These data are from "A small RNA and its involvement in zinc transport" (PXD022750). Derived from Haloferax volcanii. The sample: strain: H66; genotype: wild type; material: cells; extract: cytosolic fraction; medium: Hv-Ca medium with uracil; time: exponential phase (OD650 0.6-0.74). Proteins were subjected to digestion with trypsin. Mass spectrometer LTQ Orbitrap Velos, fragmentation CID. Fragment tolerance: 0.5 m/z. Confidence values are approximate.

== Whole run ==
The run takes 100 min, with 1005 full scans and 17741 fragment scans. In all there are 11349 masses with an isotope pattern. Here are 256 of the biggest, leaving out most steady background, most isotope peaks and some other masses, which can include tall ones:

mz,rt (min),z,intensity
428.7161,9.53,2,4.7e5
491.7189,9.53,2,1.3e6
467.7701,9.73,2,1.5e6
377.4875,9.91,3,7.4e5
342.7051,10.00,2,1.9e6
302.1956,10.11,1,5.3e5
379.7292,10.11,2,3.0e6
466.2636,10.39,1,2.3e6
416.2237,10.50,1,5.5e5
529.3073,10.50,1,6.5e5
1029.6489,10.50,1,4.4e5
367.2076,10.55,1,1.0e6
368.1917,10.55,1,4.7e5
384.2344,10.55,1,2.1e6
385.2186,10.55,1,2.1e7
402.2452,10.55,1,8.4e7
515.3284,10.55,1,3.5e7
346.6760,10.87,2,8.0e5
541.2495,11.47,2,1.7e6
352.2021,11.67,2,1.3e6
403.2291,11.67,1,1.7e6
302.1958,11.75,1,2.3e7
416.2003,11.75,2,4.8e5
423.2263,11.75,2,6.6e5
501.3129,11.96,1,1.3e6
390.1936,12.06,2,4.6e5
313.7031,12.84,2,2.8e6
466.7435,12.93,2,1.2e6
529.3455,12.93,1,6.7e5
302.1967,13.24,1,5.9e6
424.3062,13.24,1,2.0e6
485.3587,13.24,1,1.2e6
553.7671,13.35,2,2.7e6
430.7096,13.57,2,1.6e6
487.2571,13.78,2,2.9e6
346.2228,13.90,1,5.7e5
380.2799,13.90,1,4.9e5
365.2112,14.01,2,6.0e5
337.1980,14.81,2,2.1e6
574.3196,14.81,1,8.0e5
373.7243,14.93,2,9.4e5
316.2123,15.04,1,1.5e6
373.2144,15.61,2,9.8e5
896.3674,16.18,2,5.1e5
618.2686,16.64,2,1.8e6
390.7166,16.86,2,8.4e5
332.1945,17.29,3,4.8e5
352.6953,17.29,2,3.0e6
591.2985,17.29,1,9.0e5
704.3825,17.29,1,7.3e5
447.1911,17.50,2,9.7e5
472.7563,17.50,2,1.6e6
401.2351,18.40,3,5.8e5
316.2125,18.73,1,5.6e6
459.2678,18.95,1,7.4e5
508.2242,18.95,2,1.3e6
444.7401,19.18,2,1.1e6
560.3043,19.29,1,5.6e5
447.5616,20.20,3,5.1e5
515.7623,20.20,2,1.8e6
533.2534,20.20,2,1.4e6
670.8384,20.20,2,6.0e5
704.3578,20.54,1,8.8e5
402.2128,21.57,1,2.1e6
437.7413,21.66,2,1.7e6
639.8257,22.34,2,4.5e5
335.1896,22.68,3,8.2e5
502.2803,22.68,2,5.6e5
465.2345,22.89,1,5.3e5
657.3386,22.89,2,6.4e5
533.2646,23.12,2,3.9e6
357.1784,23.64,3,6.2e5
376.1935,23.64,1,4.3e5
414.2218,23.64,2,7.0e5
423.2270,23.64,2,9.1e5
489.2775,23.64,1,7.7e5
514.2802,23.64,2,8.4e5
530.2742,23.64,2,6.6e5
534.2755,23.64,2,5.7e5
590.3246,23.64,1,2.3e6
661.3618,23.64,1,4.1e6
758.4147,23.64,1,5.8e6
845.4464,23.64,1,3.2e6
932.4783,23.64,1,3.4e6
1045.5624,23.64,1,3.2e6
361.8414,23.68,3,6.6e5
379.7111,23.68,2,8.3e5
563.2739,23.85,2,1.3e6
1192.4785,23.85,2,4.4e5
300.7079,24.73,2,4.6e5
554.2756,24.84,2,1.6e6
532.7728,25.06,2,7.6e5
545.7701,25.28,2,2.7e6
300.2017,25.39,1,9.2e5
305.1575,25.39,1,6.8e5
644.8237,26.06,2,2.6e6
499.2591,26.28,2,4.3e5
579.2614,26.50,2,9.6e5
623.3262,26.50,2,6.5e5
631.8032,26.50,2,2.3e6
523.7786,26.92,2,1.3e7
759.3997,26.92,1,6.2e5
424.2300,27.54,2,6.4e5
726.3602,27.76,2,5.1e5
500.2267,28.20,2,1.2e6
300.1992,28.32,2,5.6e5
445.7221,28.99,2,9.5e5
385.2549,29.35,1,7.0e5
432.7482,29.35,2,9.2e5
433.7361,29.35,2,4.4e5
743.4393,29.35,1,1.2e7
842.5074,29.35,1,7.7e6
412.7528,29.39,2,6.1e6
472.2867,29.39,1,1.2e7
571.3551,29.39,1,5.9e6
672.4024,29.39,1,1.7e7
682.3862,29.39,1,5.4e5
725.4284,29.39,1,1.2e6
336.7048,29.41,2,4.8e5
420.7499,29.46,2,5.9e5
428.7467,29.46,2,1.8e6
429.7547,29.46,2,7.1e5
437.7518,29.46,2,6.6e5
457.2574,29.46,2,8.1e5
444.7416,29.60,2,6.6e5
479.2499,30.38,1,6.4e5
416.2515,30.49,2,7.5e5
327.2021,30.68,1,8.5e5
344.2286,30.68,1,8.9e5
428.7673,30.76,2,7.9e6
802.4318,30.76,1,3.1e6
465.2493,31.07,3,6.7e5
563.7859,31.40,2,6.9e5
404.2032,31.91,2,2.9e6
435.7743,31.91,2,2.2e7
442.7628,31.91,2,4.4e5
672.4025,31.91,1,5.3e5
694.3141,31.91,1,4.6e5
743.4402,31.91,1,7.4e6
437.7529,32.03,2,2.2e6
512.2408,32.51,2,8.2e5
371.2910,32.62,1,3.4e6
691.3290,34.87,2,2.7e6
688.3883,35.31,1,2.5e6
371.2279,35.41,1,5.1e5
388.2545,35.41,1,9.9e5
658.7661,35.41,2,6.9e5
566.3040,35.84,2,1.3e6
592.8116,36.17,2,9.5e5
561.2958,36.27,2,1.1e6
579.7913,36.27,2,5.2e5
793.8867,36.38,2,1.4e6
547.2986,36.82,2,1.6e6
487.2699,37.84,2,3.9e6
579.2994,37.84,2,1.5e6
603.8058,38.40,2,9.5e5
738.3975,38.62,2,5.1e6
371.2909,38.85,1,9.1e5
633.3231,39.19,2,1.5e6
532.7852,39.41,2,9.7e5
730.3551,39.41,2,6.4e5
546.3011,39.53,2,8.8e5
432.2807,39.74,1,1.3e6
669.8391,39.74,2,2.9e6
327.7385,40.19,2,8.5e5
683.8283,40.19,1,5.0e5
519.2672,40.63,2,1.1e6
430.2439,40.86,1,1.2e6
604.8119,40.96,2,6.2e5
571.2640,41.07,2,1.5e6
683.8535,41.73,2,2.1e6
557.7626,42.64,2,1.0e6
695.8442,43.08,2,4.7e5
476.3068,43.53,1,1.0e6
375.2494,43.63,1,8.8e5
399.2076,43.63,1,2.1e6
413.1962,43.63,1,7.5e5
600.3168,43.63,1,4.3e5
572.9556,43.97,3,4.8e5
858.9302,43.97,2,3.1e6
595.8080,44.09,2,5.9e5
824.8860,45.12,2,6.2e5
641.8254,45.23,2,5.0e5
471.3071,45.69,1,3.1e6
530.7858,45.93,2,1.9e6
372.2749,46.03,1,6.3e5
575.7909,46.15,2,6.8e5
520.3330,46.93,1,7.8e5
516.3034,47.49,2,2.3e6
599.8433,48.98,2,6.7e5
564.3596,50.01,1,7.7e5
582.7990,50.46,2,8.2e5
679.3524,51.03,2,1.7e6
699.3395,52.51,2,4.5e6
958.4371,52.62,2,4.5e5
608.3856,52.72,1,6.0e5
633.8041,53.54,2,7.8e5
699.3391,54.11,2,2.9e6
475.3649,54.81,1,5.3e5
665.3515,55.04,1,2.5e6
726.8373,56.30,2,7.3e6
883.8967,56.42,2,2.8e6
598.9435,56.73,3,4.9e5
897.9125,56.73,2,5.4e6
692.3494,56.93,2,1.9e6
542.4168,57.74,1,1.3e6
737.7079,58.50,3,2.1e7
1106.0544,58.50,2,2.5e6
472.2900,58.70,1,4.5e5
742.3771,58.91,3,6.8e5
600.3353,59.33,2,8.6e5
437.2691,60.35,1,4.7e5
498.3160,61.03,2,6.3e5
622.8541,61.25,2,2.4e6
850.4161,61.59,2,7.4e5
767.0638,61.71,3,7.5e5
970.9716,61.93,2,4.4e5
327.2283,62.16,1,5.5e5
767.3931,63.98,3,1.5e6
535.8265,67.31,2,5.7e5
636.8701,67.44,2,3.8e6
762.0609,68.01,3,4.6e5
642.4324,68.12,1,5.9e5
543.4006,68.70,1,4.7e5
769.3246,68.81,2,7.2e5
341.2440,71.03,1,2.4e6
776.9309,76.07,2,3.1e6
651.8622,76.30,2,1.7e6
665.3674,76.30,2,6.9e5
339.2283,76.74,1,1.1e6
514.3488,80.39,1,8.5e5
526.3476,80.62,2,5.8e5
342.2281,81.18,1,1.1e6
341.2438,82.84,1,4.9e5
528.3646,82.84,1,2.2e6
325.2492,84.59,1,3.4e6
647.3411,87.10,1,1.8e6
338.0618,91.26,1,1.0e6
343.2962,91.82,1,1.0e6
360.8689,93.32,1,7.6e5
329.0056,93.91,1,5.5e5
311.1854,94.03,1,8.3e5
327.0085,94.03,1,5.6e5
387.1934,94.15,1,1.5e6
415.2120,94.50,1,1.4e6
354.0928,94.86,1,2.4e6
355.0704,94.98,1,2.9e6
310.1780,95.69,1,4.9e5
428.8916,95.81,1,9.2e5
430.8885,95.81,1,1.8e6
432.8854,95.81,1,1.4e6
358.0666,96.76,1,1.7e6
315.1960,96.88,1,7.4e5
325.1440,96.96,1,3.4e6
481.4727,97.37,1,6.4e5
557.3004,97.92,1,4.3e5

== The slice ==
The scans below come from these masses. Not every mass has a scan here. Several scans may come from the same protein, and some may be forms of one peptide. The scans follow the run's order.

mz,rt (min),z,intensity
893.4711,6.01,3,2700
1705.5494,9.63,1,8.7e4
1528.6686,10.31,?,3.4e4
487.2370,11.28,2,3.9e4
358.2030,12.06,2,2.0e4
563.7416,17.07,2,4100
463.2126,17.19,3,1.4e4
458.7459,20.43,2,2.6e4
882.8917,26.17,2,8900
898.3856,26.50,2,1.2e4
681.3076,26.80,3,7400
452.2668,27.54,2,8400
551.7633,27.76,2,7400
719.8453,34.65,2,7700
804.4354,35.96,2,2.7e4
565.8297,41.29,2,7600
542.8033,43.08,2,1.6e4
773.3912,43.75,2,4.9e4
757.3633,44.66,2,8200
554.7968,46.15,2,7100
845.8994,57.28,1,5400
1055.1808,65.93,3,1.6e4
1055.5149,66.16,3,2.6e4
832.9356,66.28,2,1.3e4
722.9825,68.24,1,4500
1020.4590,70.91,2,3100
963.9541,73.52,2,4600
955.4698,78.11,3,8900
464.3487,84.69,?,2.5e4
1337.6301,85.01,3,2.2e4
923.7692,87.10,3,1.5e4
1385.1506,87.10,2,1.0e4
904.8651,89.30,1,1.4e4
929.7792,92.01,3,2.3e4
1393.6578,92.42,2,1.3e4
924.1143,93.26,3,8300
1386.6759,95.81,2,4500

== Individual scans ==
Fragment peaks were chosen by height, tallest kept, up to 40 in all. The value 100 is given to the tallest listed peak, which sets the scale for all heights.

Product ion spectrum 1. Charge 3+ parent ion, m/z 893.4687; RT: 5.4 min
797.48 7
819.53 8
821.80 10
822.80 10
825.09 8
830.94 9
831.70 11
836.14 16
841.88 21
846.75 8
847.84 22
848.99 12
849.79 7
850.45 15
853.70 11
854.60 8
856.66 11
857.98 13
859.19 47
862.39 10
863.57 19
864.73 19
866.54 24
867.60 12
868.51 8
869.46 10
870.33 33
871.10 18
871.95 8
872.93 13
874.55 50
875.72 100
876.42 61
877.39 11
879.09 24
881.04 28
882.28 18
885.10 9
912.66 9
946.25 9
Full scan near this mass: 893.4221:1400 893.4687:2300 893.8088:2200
Match: no peptide assigned

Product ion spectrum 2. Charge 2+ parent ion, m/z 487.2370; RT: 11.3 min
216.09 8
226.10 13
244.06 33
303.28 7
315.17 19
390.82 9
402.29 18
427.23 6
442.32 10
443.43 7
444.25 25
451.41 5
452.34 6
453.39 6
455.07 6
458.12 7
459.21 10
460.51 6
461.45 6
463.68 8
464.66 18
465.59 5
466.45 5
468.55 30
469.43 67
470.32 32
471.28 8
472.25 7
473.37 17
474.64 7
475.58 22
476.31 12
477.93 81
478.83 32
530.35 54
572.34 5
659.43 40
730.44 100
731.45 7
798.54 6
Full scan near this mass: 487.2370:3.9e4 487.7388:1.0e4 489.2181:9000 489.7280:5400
Match: NEAEGAVQR
Reliability: 0.99
From: Chaperone protein DnaK (dnaK, Q2A7J1)
Fragment annotation: a2 (216.09); b2-H2O (226.10); b2 (244.06); y2 (303.28); b3 (315.17); y3 (402.29); b4-NH3 (427.23); b4 (444.25); y4 (473.37); precursor-H2O²⁺ (477.93); y5 (530.35); b6 (572.34); y6 (659.43); y7 (730.44); y7 13C (731.45)

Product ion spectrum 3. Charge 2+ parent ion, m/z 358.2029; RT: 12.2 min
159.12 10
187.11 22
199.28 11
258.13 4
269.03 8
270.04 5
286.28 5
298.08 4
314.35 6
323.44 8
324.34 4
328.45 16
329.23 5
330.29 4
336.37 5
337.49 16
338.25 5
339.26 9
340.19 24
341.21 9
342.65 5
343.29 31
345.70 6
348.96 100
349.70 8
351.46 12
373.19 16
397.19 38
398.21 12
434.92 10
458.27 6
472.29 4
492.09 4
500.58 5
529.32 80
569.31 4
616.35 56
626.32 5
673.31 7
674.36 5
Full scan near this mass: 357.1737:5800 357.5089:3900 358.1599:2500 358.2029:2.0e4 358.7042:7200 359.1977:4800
Match: VSADPVK
Reliability: 0.98
From: 2-oxoglutarate synthase subunit KorA (JK351_01000, A0A8T5C727)
Fragment annotation: a2 (159.12); b2 (187.11); b3 (258.13); y3 (343.29); precursor-H2O²⁺ (348.96); b4 (373.19); y4 (458.27); y5 (529.32); b6 (569.31); y6 (616.35)

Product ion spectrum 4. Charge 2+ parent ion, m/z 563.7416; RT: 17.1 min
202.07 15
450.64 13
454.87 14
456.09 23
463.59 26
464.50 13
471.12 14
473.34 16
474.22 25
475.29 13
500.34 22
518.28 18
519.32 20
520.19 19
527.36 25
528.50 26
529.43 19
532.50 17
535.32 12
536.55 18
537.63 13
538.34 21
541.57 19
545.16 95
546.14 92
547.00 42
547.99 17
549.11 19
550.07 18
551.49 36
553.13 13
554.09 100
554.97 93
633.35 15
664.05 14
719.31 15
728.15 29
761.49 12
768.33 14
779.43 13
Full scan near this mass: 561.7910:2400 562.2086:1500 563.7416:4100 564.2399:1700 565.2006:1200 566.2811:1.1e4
Match: SLM[Oxidation]SDAM[Oxidation]PDK
Reliability: 0.99
From: 2-oxoglutarate synthase subunit KorA (JK351_01000, A0A8T5C727)
Fragment annotation: b7 (768.33); y7 (779.43)

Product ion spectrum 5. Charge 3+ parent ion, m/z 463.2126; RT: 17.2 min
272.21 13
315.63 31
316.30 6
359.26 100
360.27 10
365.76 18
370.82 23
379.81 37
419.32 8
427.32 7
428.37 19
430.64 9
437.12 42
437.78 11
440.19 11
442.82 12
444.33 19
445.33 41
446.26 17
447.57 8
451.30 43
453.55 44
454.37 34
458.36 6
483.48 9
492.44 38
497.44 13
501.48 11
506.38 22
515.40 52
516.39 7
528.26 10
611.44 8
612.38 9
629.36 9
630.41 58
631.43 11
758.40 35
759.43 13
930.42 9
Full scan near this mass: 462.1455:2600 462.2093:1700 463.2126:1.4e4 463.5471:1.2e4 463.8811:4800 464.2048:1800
Match: FQHDTEN[Deamidated]GVSPR
Reliability: 0.98
From: 2-oxoglutarate synthase subunit KorA (JK351_01000, A0A8T5C727)
Fragment annotation: y2 (272.21); y6²⁺ or b5²⁺ (315.63); y3 (359.26); y3 13C (360.27); b6-H2O²⁺ (370.82); b6²⁺ (379.81); b7-H2O²⁺ (428.37); y8²⁺ (430.64); b7²⁺ (437.12); y4 (458.36); y5-H2O (497.44); b9-H2O²⁺ (506.38); y5 (515.40); y5 13C (516.39); b4 (528.26); b5 (629.36); y6 (630.41); y6 13C (631.43); b6 (758.40); b8 (930.42)

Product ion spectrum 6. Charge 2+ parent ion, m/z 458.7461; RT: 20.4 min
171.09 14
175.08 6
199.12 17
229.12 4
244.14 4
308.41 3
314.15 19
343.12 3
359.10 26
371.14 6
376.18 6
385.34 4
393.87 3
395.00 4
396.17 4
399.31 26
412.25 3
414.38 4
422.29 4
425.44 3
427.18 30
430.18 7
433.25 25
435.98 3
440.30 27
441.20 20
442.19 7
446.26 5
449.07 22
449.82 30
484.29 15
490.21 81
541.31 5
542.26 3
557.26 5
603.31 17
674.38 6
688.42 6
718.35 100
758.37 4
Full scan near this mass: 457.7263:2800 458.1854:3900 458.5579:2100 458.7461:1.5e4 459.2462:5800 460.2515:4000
Match: VVDIGGGSGR
Reliability: 0.99
From: Methyltransferase domain-containing protein (JK351_16180, A0A8T5CT46)
Fragment annotation: a2 (171.09); y1 (175.08); b2 (199.12); b3 (314.15); y4-NH3 (359.10); y4 (376.18); a4 (399.31); b4 (427.18); y5 (433.25); precursor-H2O²⁺ (449.82); b5 (484.29); y6 (490.21); b6 (541.31); y7 (603.31); y8 (718.35)

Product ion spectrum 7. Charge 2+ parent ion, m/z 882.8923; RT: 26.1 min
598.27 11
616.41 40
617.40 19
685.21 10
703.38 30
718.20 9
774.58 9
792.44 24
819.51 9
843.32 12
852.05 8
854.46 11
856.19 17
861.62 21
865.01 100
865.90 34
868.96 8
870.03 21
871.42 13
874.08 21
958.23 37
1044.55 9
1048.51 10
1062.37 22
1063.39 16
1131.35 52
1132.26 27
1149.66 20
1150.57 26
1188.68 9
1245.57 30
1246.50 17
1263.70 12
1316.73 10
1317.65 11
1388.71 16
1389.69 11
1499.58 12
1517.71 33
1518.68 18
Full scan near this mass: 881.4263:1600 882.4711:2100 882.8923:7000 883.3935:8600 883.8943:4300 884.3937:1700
Match: [Acetyl]-SATEAGGTDETSPAAETK
Reliability: 0.99
From: ABC transporter permease (JK351_15420, A0A8T5D3Z3)
Fragment annotation: b7-H2O (598.27); y6 or b7 (616.41); y7 (703.38); precursor-H2O²⁺ (874.08); b11-H2O (1044.55); y10 (1048.51); b11 (1062.37); b11 13C (1063.39); y11 or b12 (1149.66); y12-H2O (1188.68); y13-H2O (1245.57); y13 (1263.70); y14-H2O (1316.73); b14 (1317.65); b15 (1388.71); b15 13C (1389.69); b16-H2O (1499.58); b16 (1517.71); b16 13C (1518.68)

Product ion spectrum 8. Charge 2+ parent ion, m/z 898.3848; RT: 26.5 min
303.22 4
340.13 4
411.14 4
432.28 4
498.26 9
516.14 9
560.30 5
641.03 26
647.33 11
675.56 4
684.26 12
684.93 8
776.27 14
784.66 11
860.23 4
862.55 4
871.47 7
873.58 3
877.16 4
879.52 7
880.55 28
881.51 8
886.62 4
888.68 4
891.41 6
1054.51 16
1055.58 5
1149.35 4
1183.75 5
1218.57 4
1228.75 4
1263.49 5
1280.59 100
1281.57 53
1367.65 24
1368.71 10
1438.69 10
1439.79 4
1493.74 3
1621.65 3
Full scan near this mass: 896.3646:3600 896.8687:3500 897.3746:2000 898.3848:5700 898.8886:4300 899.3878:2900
Match: EVEASPEYDESQEQR
Reliability: 0.99
From: Pyruvate kinase (pyk, A0A8T5CDJ1)
Fragment annotation: y2 (303.22); b3-H2O (340.13); b4-H2O (411.14); y3 (432.28); b5-H2O (498.26); b5 (516.14); y4 (560.30); y10²⁺ (641.03); y5 (647.33); y11²⁺ (684.26); y6 (776.27); y13²⁺ (784.66); y7-H2O (873.58); y7 (891.41); y8 (1054.51); y8 13C (1055.58); b10 (1149.35); y9 (1183.75); b11-H2O (1218.57); y10-NH3 (1263.49); y10 (1280.59); y10 13C (1281.57); y11 (1367.65); y11 13C (1368.71); y12 (1438.69); y12 13C (1439.79); b13 (1493.74); b14 (1621.65)

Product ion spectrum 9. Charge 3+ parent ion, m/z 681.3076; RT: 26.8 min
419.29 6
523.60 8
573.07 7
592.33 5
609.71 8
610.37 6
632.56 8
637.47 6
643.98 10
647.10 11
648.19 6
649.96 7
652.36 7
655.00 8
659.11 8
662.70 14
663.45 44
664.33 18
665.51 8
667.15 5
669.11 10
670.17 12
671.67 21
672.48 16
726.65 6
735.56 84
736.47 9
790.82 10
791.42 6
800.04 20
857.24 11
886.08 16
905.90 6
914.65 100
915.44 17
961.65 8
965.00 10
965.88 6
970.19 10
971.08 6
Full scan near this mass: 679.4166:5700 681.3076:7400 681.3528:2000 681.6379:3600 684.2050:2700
Match: LTGGDEPDDNLDTAHTTNR
Reliability: 0.90
From: Tubulin-like protein CetZ1 (cetZ1, D4GVD7)
Fragment annotation: b6 (573.07); b13-H2O²⁺ (663.45); b7 (670.17); y13²⁺ (735.56); y14-H2O²⁺ (790.82); y14²⁺ (800.04); y15²⁺ (857.24); y16²⁺ (886.08); y17²⁺ (914.65); y18²⁺ (965.00)

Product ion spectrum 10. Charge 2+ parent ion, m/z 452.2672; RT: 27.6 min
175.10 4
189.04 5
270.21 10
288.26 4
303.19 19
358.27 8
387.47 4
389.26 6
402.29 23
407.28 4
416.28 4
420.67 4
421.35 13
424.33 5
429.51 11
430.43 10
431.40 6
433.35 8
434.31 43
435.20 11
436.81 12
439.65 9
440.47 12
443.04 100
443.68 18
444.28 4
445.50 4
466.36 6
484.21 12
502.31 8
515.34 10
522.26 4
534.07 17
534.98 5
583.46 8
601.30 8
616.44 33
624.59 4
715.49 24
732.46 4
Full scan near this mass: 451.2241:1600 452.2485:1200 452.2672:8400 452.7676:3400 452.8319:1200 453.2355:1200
Match: TSVTLVGAR
Reliability: 0.99
From: UPF0179 protein FQA18_10140 (FQA18_10140, A0A6C0UXH2)
Fragment annotation: y1 (175.10); b2 (189.04); b3-H2O (270.21); b3 (288.26); y3 (303.19); y7²⁺ (358.27); b4 (389.26); y4 (402.29); precursor-H2O²⁺ (443.04); b5-H2O (484.21); b5 (502.31); y5 (515.34); b6-H2O (583.46); b6 (601.30); y6 (616.44); y7 (715.49)

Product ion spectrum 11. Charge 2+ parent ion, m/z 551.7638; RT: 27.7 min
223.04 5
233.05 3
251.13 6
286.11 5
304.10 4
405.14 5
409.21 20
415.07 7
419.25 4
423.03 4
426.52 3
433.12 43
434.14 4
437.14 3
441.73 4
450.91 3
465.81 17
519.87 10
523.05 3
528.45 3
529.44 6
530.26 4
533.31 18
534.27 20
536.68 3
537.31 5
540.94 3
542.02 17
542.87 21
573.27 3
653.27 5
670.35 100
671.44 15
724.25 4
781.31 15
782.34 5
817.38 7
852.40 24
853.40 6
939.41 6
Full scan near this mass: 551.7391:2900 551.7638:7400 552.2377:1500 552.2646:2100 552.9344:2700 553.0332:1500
Match: GDIM[Oxidation]PPDSVR
Reliability: 0.99
From: TIGR00270 family protein (JK351_00970, A0A8T5CJS0)
Fragment annotation: b3 (286.11); a4 (405.14); y7²⁺ (409.21); b4-H2O (415.07); b4 (433.12); b4 13C (434.14); y8²⁺ (465.81); precursor-H2O²⁺ (542.87); y5 (573.27); y6-NH3 (653.27); y6 (670.35); y6 13C (671.44); b7-H2O (724.25); y7 (817.38)

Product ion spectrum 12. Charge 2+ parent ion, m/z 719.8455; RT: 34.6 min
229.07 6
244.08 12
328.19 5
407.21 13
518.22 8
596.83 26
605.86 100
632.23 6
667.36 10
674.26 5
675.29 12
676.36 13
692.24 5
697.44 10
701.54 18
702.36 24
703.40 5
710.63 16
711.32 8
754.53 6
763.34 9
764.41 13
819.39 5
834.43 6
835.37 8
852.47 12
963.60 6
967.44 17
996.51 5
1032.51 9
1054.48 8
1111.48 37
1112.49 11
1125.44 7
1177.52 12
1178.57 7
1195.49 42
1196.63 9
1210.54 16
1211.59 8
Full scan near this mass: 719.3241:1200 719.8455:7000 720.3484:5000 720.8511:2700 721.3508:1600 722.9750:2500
Match: VEVGSDQGPYYPK
Reliability: 0.99
From: Large ribosomal subunit protein uL13 (rpl13, A0A6C0UWE4)
Fragment annotation: b2 (229.07); y2 (244.08); b3 (328.19); y3 (407.21); y11-H2O²⁺ (596.83); y11²⁺ (605.86); y5 (667.36); precursor-H2O²⁺ (710.63); y7-H2O (834.43); y7-NH3 (835.37); y7 (852.47); y8 (967.44); b10 (1032.51); y9 (1054.48); y10 (1111.48); y10 13C (1112.49); b11-H2O (1177.52); b11 (1195.49); b11 13C (1196.63); y11 (1210.54); y11 13C (1211.59)

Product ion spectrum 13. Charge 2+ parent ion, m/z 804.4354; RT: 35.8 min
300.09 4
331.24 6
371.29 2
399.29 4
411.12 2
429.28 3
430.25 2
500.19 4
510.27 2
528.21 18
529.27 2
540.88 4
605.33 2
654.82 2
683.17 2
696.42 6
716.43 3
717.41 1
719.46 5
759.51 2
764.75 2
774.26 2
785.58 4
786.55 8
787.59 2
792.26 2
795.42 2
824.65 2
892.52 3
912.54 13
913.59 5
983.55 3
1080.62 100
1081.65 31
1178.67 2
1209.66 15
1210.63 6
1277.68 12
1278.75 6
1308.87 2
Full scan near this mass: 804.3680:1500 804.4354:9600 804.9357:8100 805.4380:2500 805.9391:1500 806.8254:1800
Match: AVEVEPAPVTANVPSK
Reliability: 0.99
From: UPF0179 protein FQA18_10140 (FQA18_10140, A0A6C0UXH2)
Fragment annotation: b3 (300.09); y3 (331.24); a4 (371.29); b4 (399.29); a5 (500.19); b5-H2O (510.27); b5 (528.21); b5 13C (529.27); y11²⁺ (540.88); b7 (696.42); y7 (716.43); y7 13C (717.41); y14²⁺ (719.46); b9 (892.52); y9 (912.54); y9 13C (913.59); y10 (983.55); y11 (1080.62); y11 13C (1081.65); b12 (1178.67); y12 (1209.66); y12 13C (1210.63); b13 (1277.68); b13 13C (1278.75); y13 (1308.87)

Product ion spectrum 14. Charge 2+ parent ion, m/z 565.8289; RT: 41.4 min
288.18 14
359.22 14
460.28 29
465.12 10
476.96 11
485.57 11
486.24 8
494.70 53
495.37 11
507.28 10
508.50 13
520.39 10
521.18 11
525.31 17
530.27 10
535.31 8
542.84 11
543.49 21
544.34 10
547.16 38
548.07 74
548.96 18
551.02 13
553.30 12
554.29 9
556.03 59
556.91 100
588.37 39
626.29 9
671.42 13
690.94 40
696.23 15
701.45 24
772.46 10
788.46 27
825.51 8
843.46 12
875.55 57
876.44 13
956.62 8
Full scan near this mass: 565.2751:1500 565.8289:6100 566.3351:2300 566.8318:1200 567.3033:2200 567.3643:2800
Match: AAISSLQTALR
Reliability: 0.99
From: DUF7847 domain-containing protein (FQA18_11845, A0A558G9K8)
Fragment annotation: y2 (288.18); y3 (359.22); y4 (460.28); y9²⁺ (494.70); b6-H2O (525.31); precursor-H2O²⁺ (556.91); y5 (588.37); b7 (671.42); y6 (701.45); b8 (772.46); y7 (788.46); b9-H2O (825.51); b9 (843.46); y8 (875.55); y8 13C (876.44); b10 (956.62)

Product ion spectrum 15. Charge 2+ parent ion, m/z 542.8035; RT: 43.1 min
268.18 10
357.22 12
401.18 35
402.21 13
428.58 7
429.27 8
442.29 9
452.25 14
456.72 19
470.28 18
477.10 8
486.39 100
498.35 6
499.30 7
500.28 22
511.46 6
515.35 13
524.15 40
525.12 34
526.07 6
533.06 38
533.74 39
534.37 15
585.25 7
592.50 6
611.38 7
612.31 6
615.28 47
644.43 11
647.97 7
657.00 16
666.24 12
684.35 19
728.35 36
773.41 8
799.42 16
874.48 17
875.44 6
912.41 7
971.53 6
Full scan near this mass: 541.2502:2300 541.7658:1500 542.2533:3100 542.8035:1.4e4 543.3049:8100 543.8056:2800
Match: ATLALDVPER
Reliability: 0.99
From: Methyltransferase domain-containing protein (JK351_16180, A0A8T5CT46)
Fragment annotation: b3-H2O (268.18); b4 (357.22); y3 (401.18); y3 13C (402.21); a5 (442.29); b5-H2O (452.25); y8²⁺ (456.72); b5 (470.28); y9-H2O²⁺ (498.35); y4 (500.28); precursor-H2O²⁺ (533.74); b6 (585.25); y5 (615.28); b7 (684.35); y6 (728.35); y7 (799.42); y8 (912.41)

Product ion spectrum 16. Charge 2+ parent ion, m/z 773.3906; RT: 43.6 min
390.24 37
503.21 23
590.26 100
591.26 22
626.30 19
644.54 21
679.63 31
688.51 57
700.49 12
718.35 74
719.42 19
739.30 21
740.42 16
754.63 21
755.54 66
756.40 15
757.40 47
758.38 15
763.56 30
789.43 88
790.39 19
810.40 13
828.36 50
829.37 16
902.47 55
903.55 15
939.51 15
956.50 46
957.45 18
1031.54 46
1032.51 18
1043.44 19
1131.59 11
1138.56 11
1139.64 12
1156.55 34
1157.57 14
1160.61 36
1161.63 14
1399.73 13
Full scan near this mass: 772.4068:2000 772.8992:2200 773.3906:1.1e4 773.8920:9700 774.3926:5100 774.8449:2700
Match: GLSQEELAQSLNEK
Reliability: 0.99
From: TIGR00270 family protein (JK351_00970, A0A8T5CJS0)
Fragment annotation: y3 (390.24); y4 (503.21); y5 (590.26); y5 13C (591.26); b6-H2O (626.30); y12²⁺ (688.51); y6 (718.35); y6 13C (719.42); b7-H2O (739.30); b7 (757.40); b7 13C (758.38); y7 (789.43); y7 13C (790.39); b8-H2O (810.40); b8 (828.36); b8 13C (829.37); y8 (902.47); y8 13C (903.55); b9-NH3 (939.51); b9 (956.50); b9 13C (957.45); y9 (1031.54); y9 13C (1032.51); b10 (1043.44); b11-H2O (1138.56); b11-NH3 (1139.64); b11 (1156.55); b11 13C (1157.57); y10 (1160.61); y10 13C (1161.63); b13 (1399.73)

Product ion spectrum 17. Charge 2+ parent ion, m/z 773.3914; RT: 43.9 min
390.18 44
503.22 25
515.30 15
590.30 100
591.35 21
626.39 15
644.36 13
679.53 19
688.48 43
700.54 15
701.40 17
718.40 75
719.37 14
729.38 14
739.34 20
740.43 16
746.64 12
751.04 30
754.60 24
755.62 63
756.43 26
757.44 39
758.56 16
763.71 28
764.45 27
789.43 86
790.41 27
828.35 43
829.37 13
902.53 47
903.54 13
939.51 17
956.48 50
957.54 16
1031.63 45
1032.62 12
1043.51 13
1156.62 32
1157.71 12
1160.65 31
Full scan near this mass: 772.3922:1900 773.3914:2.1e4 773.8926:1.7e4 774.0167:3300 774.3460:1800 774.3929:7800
Same precursor as scan 16 and at about the same time. Shared peaks include that scan's y4, y5, y6, y7, y8, y9, y10 and y12²⁺.
Match: GLSQEELAQSLNEK
Reliability: 0.99
From: TIGR00270 family protein (JK351_00970, A0A8T5CJS0)
Fragment annotation: y3 (390.18); y4 (503.22); b5 (515.30); y5 (590.30); y5 13C (591.35); b6-H2O (626.39); b6 (644.36); y12-H2O²⁺ (679.53); y12²⁺ (688.48); y6-NH3 (701.40); y6 (718.40); y6 13C (719.37); a7 (729.38); b7-H2O (739.34); b7 (757.44); b7 13C (758.56); precursor-H2O²⁺ (764.45); y7 (789.43); y7 13C (790.41); b8 (828.35); b8 13C (829.37); y8 (902.53); y8 13C (903.54); b9-NH3 (939.51); b9 (956.48); b9 13C (957.54); y9 (1031.63); y9 13C (1032.62); b10 (1043.51); b11 (1156.62); b11 13C (1157.71); y10 (1160.65)

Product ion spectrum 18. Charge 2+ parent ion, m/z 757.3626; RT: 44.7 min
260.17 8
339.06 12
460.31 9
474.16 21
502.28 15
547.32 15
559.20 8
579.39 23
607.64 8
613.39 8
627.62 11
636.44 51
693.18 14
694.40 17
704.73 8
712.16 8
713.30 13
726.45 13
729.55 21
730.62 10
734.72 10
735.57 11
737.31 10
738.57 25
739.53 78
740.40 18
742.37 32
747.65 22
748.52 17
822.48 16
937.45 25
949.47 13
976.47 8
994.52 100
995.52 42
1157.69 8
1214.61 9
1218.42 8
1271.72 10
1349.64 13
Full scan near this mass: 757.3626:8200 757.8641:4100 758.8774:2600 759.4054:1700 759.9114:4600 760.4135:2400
Match: ELGGYGDQM[Oxidation]SSLLK
Reliability: 0.99
From: 2-oxoglutarate synthase subunit KorA (JK351_01000, A0A8T5C727)
Fragment annotation: y2 (260.17); y4 (460.31); b5-H2O (502.28); y5 (547.32); b6-H2O (559.20); y10²⁺ (579.39); y11²⁺ (607.64); y12²⁺ (636.44); y13²⁺ (693.18); y6 (694.40); y7 (822.48); y8 (937.45); b9-H2O (949.47); y9-H2O (976.47); y9 (994.52); y9 13C (995.52); y10 (1157.69); y11 (1214.61); y12 (1271.72); b13-H2O (1349.64)

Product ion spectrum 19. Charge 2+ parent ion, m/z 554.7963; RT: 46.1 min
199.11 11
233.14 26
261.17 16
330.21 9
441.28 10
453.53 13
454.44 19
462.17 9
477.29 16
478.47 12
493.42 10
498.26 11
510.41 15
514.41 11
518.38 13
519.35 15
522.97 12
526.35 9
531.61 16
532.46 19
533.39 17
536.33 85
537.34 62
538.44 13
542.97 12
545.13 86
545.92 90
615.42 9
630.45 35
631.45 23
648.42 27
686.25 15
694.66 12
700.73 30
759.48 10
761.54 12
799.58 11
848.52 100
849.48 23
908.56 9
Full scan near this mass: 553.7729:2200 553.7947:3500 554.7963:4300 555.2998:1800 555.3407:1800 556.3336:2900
Match: FISLGEVSEK
Reliability: 0.99
From: Large ribosomal subunit protein uL13 (rpl13, A0A6C0UWE4)
Fragment annotation: a2 (233.14); b2 (261.17); b3-H2O (330.21); b5 (518.38); precursor-H2O²⁺ (545.92); y6 (648.42); y7 (761.54); y8 (848.52); y8 13C (849.48)

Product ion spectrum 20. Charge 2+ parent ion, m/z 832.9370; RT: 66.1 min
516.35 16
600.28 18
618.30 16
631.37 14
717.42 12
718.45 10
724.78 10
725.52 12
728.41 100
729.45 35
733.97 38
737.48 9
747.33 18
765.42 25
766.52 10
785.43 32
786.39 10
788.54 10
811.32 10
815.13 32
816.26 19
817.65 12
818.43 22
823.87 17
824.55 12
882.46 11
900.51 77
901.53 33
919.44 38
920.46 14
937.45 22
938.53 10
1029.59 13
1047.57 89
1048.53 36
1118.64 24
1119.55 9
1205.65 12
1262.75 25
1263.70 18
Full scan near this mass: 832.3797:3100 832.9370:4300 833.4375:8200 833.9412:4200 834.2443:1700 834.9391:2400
Match: VVGFGSAFATPDELVR
Reliability: 0.99
From: Methyltransferase domain-containing protein (JK351_16180, A0A8T5CT46)
Fragment annotation: y4 (516.35); b7-H2O (600.28); b7 (618.30); y5 (631.37); y6 (728.41); y6 13C (729.45); y14²⁺ (733.97); b8-H2O (747.33); b8 (765.42); b8 13C (766.52); b9-H2O (818.43); precursor-H2O²⁺ (823.87); y8-H2O (882.46); y8 (900.51); y8 13C (901.53); b10-H2O (919.44); b10-H2O 13C (920.46); b10 (937.45); b10 13C (938.53); y9-H2O (1029.59); y9 (1047.57); y9 13C (1048.53); y10 (1118.64); y10 13C (1119.55); y11 (1205.65); y12 (1262.75); y12 13C (1263.70)

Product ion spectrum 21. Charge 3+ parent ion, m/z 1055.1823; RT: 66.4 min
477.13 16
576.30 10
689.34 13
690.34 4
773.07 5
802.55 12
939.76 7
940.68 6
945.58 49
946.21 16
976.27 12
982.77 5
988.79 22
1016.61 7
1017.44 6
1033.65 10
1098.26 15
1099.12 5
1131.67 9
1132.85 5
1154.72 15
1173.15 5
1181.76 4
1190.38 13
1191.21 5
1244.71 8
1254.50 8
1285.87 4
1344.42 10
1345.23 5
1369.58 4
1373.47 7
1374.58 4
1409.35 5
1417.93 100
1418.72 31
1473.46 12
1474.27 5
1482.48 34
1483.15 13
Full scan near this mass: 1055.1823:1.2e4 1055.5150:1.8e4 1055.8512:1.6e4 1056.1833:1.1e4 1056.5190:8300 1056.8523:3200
Match: TVEPTEQALEDAGYDKGDIDDVILVGGSTR
Reliability: 0.99
From: Chaperone protein DnaK (dnaK, Q2A7J1)
Fragment annotation: y5 (477.13); y6 (576.30); y7 (689.34); y7 13C (690.34); y15²⁺ (773.07); y8 (802.55); y27³⁺ (945.58); y19²⁺ (976.27); y28³⁺ (988.79); y10 (1016.61); y10 13C (1017.44); y20²⁺ (1033.65); y21²⁺ (1098.26); y11 (1131.67); y11 13C (1132.85); y22²⁺ (1154.72); y23²⁺ (1190.38); y12 (1244.71); y24²⁺ (1254.50); b24-H2O²⁺ (1285.87); b25²⁺ (1344.42); y26²⁺ (1369.58); y27²⁺ (1417.93); y28-H2O²⁺ (1473.46); y28²⁺ (1482.48)

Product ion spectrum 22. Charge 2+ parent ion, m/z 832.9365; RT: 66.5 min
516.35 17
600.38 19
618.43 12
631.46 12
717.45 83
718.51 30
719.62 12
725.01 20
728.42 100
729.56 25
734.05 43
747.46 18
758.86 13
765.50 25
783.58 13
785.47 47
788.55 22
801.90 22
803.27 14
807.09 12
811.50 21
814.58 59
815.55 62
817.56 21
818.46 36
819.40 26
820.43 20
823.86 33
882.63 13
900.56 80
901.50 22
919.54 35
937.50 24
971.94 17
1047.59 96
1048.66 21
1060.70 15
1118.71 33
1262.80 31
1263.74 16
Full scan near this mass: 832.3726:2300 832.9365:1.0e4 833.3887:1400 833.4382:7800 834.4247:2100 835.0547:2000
The same precursor as scan 20 and at about the same time. Recurring here: scan 20's y4, y5, y6, y8, y9, y10, y12 and y14²⁺.
Match: VVGFGSAFATPDELVR
Reliability: 0.99
From: Methyltransferase domain-containing protein (JK351_16180, A0A8T5CT46)
Fragment annotation: y4 (516.35); b7-H2O (600.38); b7 (618.43); y5 (631.46); y6 (728.42); y6 13C (729.56); y14²⁺ (734.05); b8-H2O (747.46); b8 (765.50); y15²⁺ (783.58); y7-H2O (811.50); b9-H2O (818.46); precursor-H2O²⁺ (823.86); y8 (900.56); y8 13C (901.50); b10-H2O (919.54); b10 (937.50); y9 (1047.59); y9 13C (1048.66); y10 (1118.71); y12 (1262.80); y12 13C (1263.74)

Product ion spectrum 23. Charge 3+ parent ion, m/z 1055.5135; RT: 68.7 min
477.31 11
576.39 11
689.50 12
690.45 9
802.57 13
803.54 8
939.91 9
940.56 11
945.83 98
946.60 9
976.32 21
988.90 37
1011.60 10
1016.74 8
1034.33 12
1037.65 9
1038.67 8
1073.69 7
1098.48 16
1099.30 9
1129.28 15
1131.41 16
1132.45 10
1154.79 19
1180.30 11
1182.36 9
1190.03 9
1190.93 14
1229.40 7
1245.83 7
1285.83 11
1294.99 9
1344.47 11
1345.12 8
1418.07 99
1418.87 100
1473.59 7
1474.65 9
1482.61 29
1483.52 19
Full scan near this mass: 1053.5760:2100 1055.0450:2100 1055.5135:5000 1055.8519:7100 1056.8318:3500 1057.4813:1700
Match: TVEPTEQ[Deamidated]ALEDAGYDKGDIDDVILVGGSTR
Reliability: 0.35
From: Chaperone protein DnaK (dnaK, Q2A7J1), if the peptide is right
Fragment annotation: y5 (477.31); y6 (576.39); y7 (689.50); y8 (802.57); y8 13C (803.54); y18²⁺ (940.56); y27³⁺ (945.83); y19²⁺ (976.32); y28³⁺ (988.90); y10 (1016.74); y21²⁺ (1098.48); y22²⁺ (1154.79); b22²⁺ (1182.36); y23²⁺ (1190.03); y24-H2O²⁺ (1245.83); b24²⁺ (1294.99); b25²⁺ (1345.12); y27²⁺ (1418.07); y28-H2O²⁺ (1473.59); y28²⁺ (1482.61)

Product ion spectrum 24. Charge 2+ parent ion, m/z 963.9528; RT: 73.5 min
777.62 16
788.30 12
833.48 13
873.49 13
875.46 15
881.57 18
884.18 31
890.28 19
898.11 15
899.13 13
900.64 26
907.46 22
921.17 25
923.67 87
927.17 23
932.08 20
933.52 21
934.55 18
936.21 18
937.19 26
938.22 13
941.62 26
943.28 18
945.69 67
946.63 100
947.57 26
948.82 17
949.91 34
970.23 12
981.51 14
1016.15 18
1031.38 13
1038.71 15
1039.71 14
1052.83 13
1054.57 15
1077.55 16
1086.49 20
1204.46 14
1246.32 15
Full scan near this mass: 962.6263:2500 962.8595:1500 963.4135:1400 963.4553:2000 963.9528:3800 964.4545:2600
Match: TADIDEDIYLETGSEVR selected as M+1
Reliability: 0.60
From: Pyruvate kinase (pyk, A0A8T5CDJ1), if the peptide is right
Fragment annotation: b8 or y8-NH3 (873.49); y8 (890.28)

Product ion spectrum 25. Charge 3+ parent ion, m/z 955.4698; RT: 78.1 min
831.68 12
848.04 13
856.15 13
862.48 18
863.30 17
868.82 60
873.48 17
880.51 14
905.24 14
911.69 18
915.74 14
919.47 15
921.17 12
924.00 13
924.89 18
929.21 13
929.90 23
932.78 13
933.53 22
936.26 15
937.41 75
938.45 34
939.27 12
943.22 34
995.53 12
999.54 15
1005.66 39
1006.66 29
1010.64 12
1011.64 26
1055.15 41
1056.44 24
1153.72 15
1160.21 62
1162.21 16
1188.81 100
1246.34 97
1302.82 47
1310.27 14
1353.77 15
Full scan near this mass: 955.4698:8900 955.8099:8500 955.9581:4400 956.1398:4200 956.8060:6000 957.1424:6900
Match: FLLDGPISDGDLDLSHLGPDVEPTDAR
Reliability: 0.90
From: siroheme decarboxylase (JK351_15625, A0A8T5CT32)
Fragment annotation: y25³⁺ (868.82); b17²⁺ (905.24); b18²⁺ (933.53); y9 (999.54); y19²⁺ (1011.64); y20²⁺ (1055.15); y10 (1056.44); b22²⁺ (1153.72); y22²⁺ (1160.21); y23²⁺ (1188.81); y24²⁺ (1246.34); y25²⁺ (1302.82); b25²⁺ (1310.27)

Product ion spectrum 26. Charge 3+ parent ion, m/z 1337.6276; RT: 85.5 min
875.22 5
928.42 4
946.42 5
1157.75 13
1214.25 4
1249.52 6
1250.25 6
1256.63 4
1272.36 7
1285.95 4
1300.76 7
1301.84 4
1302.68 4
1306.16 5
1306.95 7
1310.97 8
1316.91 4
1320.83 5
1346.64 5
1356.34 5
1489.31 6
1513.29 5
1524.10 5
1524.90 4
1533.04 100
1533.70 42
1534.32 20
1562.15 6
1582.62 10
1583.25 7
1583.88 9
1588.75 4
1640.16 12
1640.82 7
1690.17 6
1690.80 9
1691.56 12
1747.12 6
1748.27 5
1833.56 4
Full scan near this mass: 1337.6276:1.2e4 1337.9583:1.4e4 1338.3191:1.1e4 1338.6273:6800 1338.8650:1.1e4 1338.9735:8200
Match: TEDGDLTDVPEGAVLALSSEFDGEFDGDADKLAGIVDAR selected as M+1
Reliability: 0.40
From: Pyruvate kinase (pyk, A0A8T5CDJ1), if the peptide is right
Fragment annotation: b9-H2O (928.42); b9 (946.42); y22²⁺ (1157.75); y23²⁺ (1214.25); y25²⁺ (1306.16); y30²⁺ (1533.04); y31²⁺ (1582.62); b16 (1583.88); y32²⁺ (1640.16); b33²⁺ or y33²⁺ (1690.80); y34²⁺ (1747.12)

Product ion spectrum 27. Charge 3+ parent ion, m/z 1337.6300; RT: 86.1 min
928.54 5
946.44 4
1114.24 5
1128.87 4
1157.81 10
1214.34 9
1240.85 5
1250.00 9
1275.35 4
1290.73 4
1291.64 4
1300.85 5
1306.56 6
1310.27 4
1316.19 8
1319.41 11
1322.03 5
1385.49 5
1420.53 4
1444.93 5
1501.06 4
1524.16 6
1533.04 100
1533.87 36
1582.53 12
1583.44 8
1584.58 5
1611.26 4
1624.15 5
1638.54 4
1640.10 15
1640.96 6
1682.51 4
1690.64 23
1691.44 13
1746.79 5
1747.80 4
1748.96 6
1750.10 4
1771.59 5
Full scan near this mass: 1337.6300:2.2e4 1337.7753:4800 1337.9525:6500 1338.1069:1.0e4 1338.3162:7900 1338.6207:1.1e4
Match: TEDGDLTDVPEGAVLALSSEFDGEFDGDADKLAGIVDAR selected as M+1
Reliability: 0.90
From: Pyruvate kinase (pyk, A0A8T5CDJ1)
Fragment annotation: b9-H2O (928.54); b9 (946.44); y21²⁺ (1114.24); y11 (1128.87); y22²⁺ (1157.81); y23²⁺ (1214.34); y24²⁺ (1250.00); y25²⁺ (1306.56); y30²⁺ (1533.04); y31²⁺ (1582.53); y32²⁺ (1640.10); y33²⁺ (1690.64); y17 (1748.96); y17 13C (1750.10)

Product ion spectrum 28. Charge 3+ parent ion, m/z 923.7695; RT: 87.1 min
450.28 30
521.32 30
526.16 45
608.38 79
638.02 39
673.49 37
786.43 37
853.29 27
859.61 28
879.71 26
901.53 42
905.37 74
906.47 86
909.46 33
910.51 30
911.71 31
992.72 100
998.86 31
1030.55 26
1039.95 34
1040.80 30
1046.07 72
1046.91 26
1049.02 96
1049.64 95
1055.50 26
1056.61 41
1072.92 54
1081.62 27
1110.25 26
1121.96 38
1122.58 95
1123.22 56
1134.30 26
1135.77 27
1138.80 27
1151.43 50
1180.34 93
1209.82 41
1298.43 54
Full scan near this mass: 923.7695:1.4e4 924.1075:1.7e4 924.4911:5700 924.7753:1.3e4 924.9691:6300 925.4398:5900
Match: [Gln->pyro-Glu]-QEVADFLDSVDEALVVEM[Oxidation]TASAQFR
Reliability: 0.90
From: 2-oxoglutarate synthase subunit KorA (JK351_01000, A0A8T5C727)
Fragment annotation: y3 (450.28); y4 (521.32); b5 (526.16); y5 (608.38); b6 (673.49); b7 (786.43); b8 (901.53); y18²⁺ (992.72); b19²⁺ (1046.07); y19²⁺ (1049.02); y9 (1056.61); b20²⁺ (1081.62); y20²⁺ (1122.58); y21²⁺ (1180.34); b24²⁺ (1298.43)

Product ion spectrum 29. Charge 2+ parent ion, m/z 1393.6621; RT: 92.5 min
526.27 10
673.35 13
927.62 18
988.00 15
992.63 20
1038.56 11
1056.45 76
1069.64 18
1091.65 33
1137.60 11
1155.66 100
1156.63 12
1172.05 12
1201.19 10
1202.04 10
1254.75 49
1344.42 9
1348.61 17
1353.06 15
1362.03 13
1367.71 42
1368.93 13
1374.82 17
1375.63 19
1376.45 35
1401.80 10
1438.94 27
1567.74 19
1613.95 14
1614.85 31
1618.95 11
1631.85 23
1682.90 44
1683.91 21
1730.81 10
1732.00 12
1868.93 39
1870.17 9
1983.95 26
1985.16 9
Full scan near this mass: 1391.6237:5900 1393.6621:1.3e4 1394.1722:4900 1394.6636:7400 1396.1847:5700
Match: QEVADFLDSVDEALVVEM[Oxidation]TASAQFR
Reliability: 0.90
From: 2-oxoglutarate synthase subunit KorA (JK351_01000, A0A8T5C727)
Fragment annotation: b5-NH3 (526.27); b6-NH3 (673.35); y8 (927.62); y18²⁺ (992.63); y9-H2O (1038.56); y9 (1056.45); y10-H2O (1137.60); y10 (1155.66); y10 13C (1156.63); y11 (1254.75); b12 (1348.61); y12 (1367.71); b13-H2O (1401.80); y13 (1438.94); y14 (1567.74); b15-H2O (1613.95); b15-NH3 (1614.85); b15 (1631.85); y15 (1682.90); y15 13C (1683.91); b16 (1730.81); b16 13C (1732.00); y17 (1868.93); y18 (1983.95)

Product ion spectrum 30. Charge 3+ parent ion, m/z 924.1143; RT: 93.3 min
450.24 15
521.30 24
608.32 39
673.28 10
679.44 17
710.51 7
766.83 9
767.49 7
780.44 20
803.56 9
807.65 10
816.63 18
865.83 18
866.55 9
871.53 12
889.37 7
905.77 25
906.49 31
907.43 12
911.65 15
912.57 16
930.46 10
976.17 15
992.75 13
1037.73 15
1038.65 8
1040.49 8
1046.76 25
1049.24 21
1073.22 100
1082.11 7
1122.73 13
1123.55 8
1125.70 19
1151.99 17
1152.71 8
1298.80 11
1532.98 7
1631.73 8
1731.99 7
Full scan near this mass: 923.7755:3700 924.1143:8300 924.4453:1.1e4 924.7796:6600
Compared with scan 29, the neutral mass is about 15.99 Da lighter. The peaks in common include scan 29's b15. Shifted by that mass: scan 29's y8 to 911.65, y9 to 1040.49.
Match: QEVADFLDSVDEALVVEMTASAQFR
Reliability: 0.90
From: 2-oxoglutarate synthase subunit KorA (JK351_01000, A0A8T5C727)
Fragment annotation: y3 (450.24); y4 (521.30); y5 (608.32); b6-NH3 (673.28); y6 (679.44); b13²⁺ (710.51); b14²⁺ (766.83); y7 (780.44); b7 (803.56); b15-H2O²⁺ (807.65); b15²⁺ (816.63); b16²⁺ (865.83); y8 (911.65); b17²⁺ (930.46); b19-H2O²⁺ (1037.73); y9 (1040.49); b19²⁺ (1046.76); b20-H2O²⁺ (1073.22); b20²⁺ (1082.11); b21²⁺ (1125.70); b22-H2O²⁺ (1151.99); b24²⁺ (1298.80); b15 (1631.73)

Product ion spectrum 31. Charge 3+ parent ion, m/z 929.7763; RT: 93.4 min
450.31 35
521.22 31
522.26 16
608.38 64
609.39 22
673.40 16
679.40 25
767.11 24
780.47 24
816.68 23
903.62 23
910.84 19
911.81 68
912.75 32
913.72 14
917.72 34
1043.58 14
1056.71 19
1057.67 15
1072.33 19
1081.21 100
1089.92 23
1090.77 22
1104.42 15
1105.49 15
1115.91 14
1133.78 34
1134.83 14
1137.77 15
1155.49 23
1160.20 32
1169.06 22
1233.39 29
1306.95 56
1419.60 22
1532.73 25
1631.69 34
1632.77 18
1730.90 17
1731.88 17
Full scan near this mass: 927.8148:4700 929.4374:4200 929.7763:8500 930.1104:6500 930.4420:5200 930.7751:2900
Match: QEVADFLDSVDEALVVEM[Oxidation]TASAQFR selected as M+1
Reliability: 0.90
From: 2-oxoglutarate synthase subunit KorA (JK351_01000, A0A8T5C727)
Fragment annotation: y3 (450.31); y4 (521.22); y5 (608.38); y5 13C (609.39); b6-NH3 (673.40); y6 (679.40); b14²⁺ (767.11); y7 (780.47); b15²⁺ (816.68); y9 (1056.71); y9 13C (1057.67); b20-H2O²⁺ (1081.21); b20²⁺ (1089.92); b10 (1104.42); b21²⁺ (1133.78); y10 (1155.49); b22-H2O²⁺ (1160.20); b22²⁺ (1169.06); b23²⁺ (1233.39); b24²⁺ (1306.95); b13 (1419.60); b14 (1532.73); b15 (1631.69); b15 13C (1632.77); b16 (1730.90); b16 13C (1731.88)

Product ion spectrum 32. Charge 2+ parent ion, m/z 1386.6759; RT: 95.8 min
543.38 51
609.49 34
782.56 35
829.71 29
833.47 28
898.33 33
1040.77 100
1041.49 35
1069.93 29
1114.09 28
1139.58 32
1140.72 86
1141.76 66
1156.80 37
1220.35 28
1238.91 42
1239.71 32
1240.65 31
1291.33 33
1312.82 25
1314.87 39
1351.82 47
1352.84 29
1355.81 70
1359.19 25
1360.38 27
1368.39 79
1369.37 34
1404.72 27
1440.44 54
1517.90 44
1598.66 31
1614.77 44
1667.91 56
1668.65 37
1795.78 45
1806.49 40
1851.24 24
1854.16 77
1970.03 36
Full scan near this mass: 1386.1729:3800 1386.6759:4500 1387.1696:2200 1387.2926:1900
Match: QEVADFLDSVDEALVVEMTASAQ[Deamidated]FR selected as M+1
Reliability: 0.35
Close rivals: QEVADFLDSVDEALVVEMTASAQFR selected as M+2 (prob. 0.30)
From: 2-oxoglutarate synthase subunit KorA (JK351_01000, A0A8T5C727), if the peptide is right
Fragment annotation (first sequence): b5 (543.38); y5 (609.49); y9 (1041.49); y10 (1140.72); y10 13C (1141.76); y12 (1352.84); y15 (1667.91); y17 (1854.16)

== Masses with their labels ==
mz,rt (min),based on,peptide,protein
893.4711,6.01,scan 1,unknown,-
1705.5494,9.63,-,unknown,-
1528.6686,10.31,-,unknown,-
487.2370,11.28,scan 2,NEAEGAVQR,dnaK
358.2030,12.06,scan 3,VSADPVK,2-oxoglutarate synthase subunit KorA (A0A8T5C727)
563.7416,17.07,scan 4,SLM[Oxidation]SDAM[Oxidation]PDK,2-oxoglutarate synthase subunit KorA (A0A8T5C727)
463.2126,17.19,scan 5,FQHDTEN[Deamidated]GVSPR,2-oxoglutarate synthase subunit KorA (A0A8T5C727)
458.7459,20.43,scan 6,VVDIGGGSGR,Methyltransferase domain-containing protein (A0A8T5CT46)
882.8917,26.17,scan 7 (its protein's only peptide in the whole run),[Acetyl]-SATEAGGTDETSPAAETK,ABC transporter permease (A0A8T5D3Z3) (rests on one peptide)
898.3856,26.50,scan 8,EVEASPEYDESQEQR,pyk
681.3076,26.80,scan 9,LTGGDEPDDNLDTAHTTNR,cetZ1
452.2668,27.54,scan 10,TSVTLVGAR,UPF0179 protein FQA18_10140 (A0A6C0UXH2)
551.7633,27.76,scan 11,GDIM[Oxidation]PPDSVR,TIGR00270 family protein (A0A8T5CJS0)
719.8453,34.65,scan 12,VEVGSDQGPYYPK,rpl13
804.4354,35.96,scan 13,AVEVEPAPVTANVPSK,UPF0179 protein FQA18_10140 (A0A6C0UXH2)
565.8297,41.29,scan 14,AAISSLQTALR,DUF7847 domain-containing protein (A0A558G9K8)
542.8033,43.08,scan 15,ATLALDVPER,Methyltransferase domain-containing protein (A0A8T5CT46)
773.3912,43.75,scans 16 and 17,GLSQEELAQSLNEK,TIGR00270 family protein (A0A8T5CJS0)
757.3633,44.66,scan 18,ELGGYGDQM[Oxidation]SSLLK,2-oxoglutarate synthase subunit KorA (A0A8T5C727)
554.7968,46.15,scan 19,FISLGEVSEK,rpl13
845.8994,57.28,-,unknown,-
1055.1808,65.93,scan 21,TVEPTEQALEDAGYDKGDIDDVILVGGSTR,dnaK
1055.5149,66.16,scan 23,TVEPTEQ[Deamidated]ALEDAGYDKGDIDDVILVGGSTR (only a guess),"dnaK, if the peptide is right"
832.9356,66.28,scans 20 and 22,VVGFGSAFATPDELVR,Methyltransferase domain-containing protein (A0A8T5CT46)
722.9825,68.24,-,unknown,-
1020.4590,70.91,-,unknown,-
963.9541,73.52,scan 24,TADIDEDIYLETGSEVR selected as M+1 (uncertain),"pyk, if the peptide is right"
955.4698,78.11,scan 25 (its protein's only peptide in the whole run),FLLDGPISDGDLDLSHLGPDVEPTDAR,siroheme decarboxylase (A0A8T5CT32) (rests on one peptide)
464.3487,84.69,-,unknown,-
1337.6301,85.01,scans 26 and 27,TEDGDLTDVPEGAVLALSSEFDGEFDGDADKLAGIVDAR selected as M+1,pyk
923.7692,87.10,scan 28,[Gln->pyro-Glu]-QEVADFLDSVDEALVVEM[Oxidation]TASAQFR,2-oxoglutarate synthase subunit KorA (A0A8T5C727)
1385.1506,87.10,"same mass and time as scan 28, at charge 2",[Gln->pyro-Glu]-QEVADFLDSVDEALVVEM[Oxidation]TASAQFR,2-oxoglutarate synthase subunit KorA (A0A8T5C727)
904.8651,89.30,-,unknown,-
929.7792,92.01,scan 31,QEVADFLDSVDEALVVEM[Oxidation]TASAQFR selected as M+1,2-oxoglutarate synthase subunit KorA (A0A8T5C727)
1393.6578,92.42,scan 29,QEVADFLDSVDEALVVEM[Oxidation]TASAQFR,2-oxoglutarate synthase subunit KorA (A0A8T5C727)
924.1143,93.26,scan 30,QEVADFLDSVDEALVVEMTASAQFR,2-oxoglutarate synthase subunit KorA (A0A8T5C727)
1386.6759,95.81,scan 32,QEVADFLDSVDEALVVEMTASAQ[Deamidated]FR selected as M+1 (only a guess),"2-oxoglutarate synthase subunit KorA (A0A8T5C727), if the peptide is right"

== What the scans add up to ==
- Scans 2 and 21: 2 peptides of Chaperone protein DnaK (dnaK, Q2A7J1). These scans cover residues 290-319 and 511-519 of its 625 residues. Scan 23 may belong here too.
- Scans 3, 4, 5, 18, 28, 29, 30 and 31: 5 peptides of 2-oxoglutarate synthase subunit KorA (JK351_01000, A0A8T5C727). These scans cover residues 57-63, 175-184, 434-445, 550-574 and 580-593 of its 631 residues. Scan 32 may belong here too.
- Scans 6, 15, 20 and 22: 3 peptides of Methyltransferase domain-containing protein (JK351_16180, A0A8T5CT46). These scans cover residues 43-62 and 150-165 of its 193 residues.
- Scans 8 and 27: 2 peptides of Pyruvate kinase (pyk, A0A8T5CDJ1). These scans cover residues 327-341 and 491-529 of its 585 residues. Scans 24 and 26 may belong here too.
- Scans 10 and 13: 2 peptides of UPF0179 protein FQA18_10140 (FQA18_10140, A0A6C0UXH2). These scans cover residues 2-10 and 68-83 of its 149 residues.
- Scans 11, 16 and 17: 2 peptides of TIGR00270 family protein (JK351_00970, A0A8T5CJS0). These scans cover residues 101-114 and 124-133 of its 173 residues.
- Scans 12 and 19: 2 peptides of Large ribosomal subunit protein uL13 (rpl13, A0A6C0UWE4). These scans cover residues 61-73 and 129-138 of its 145 residues.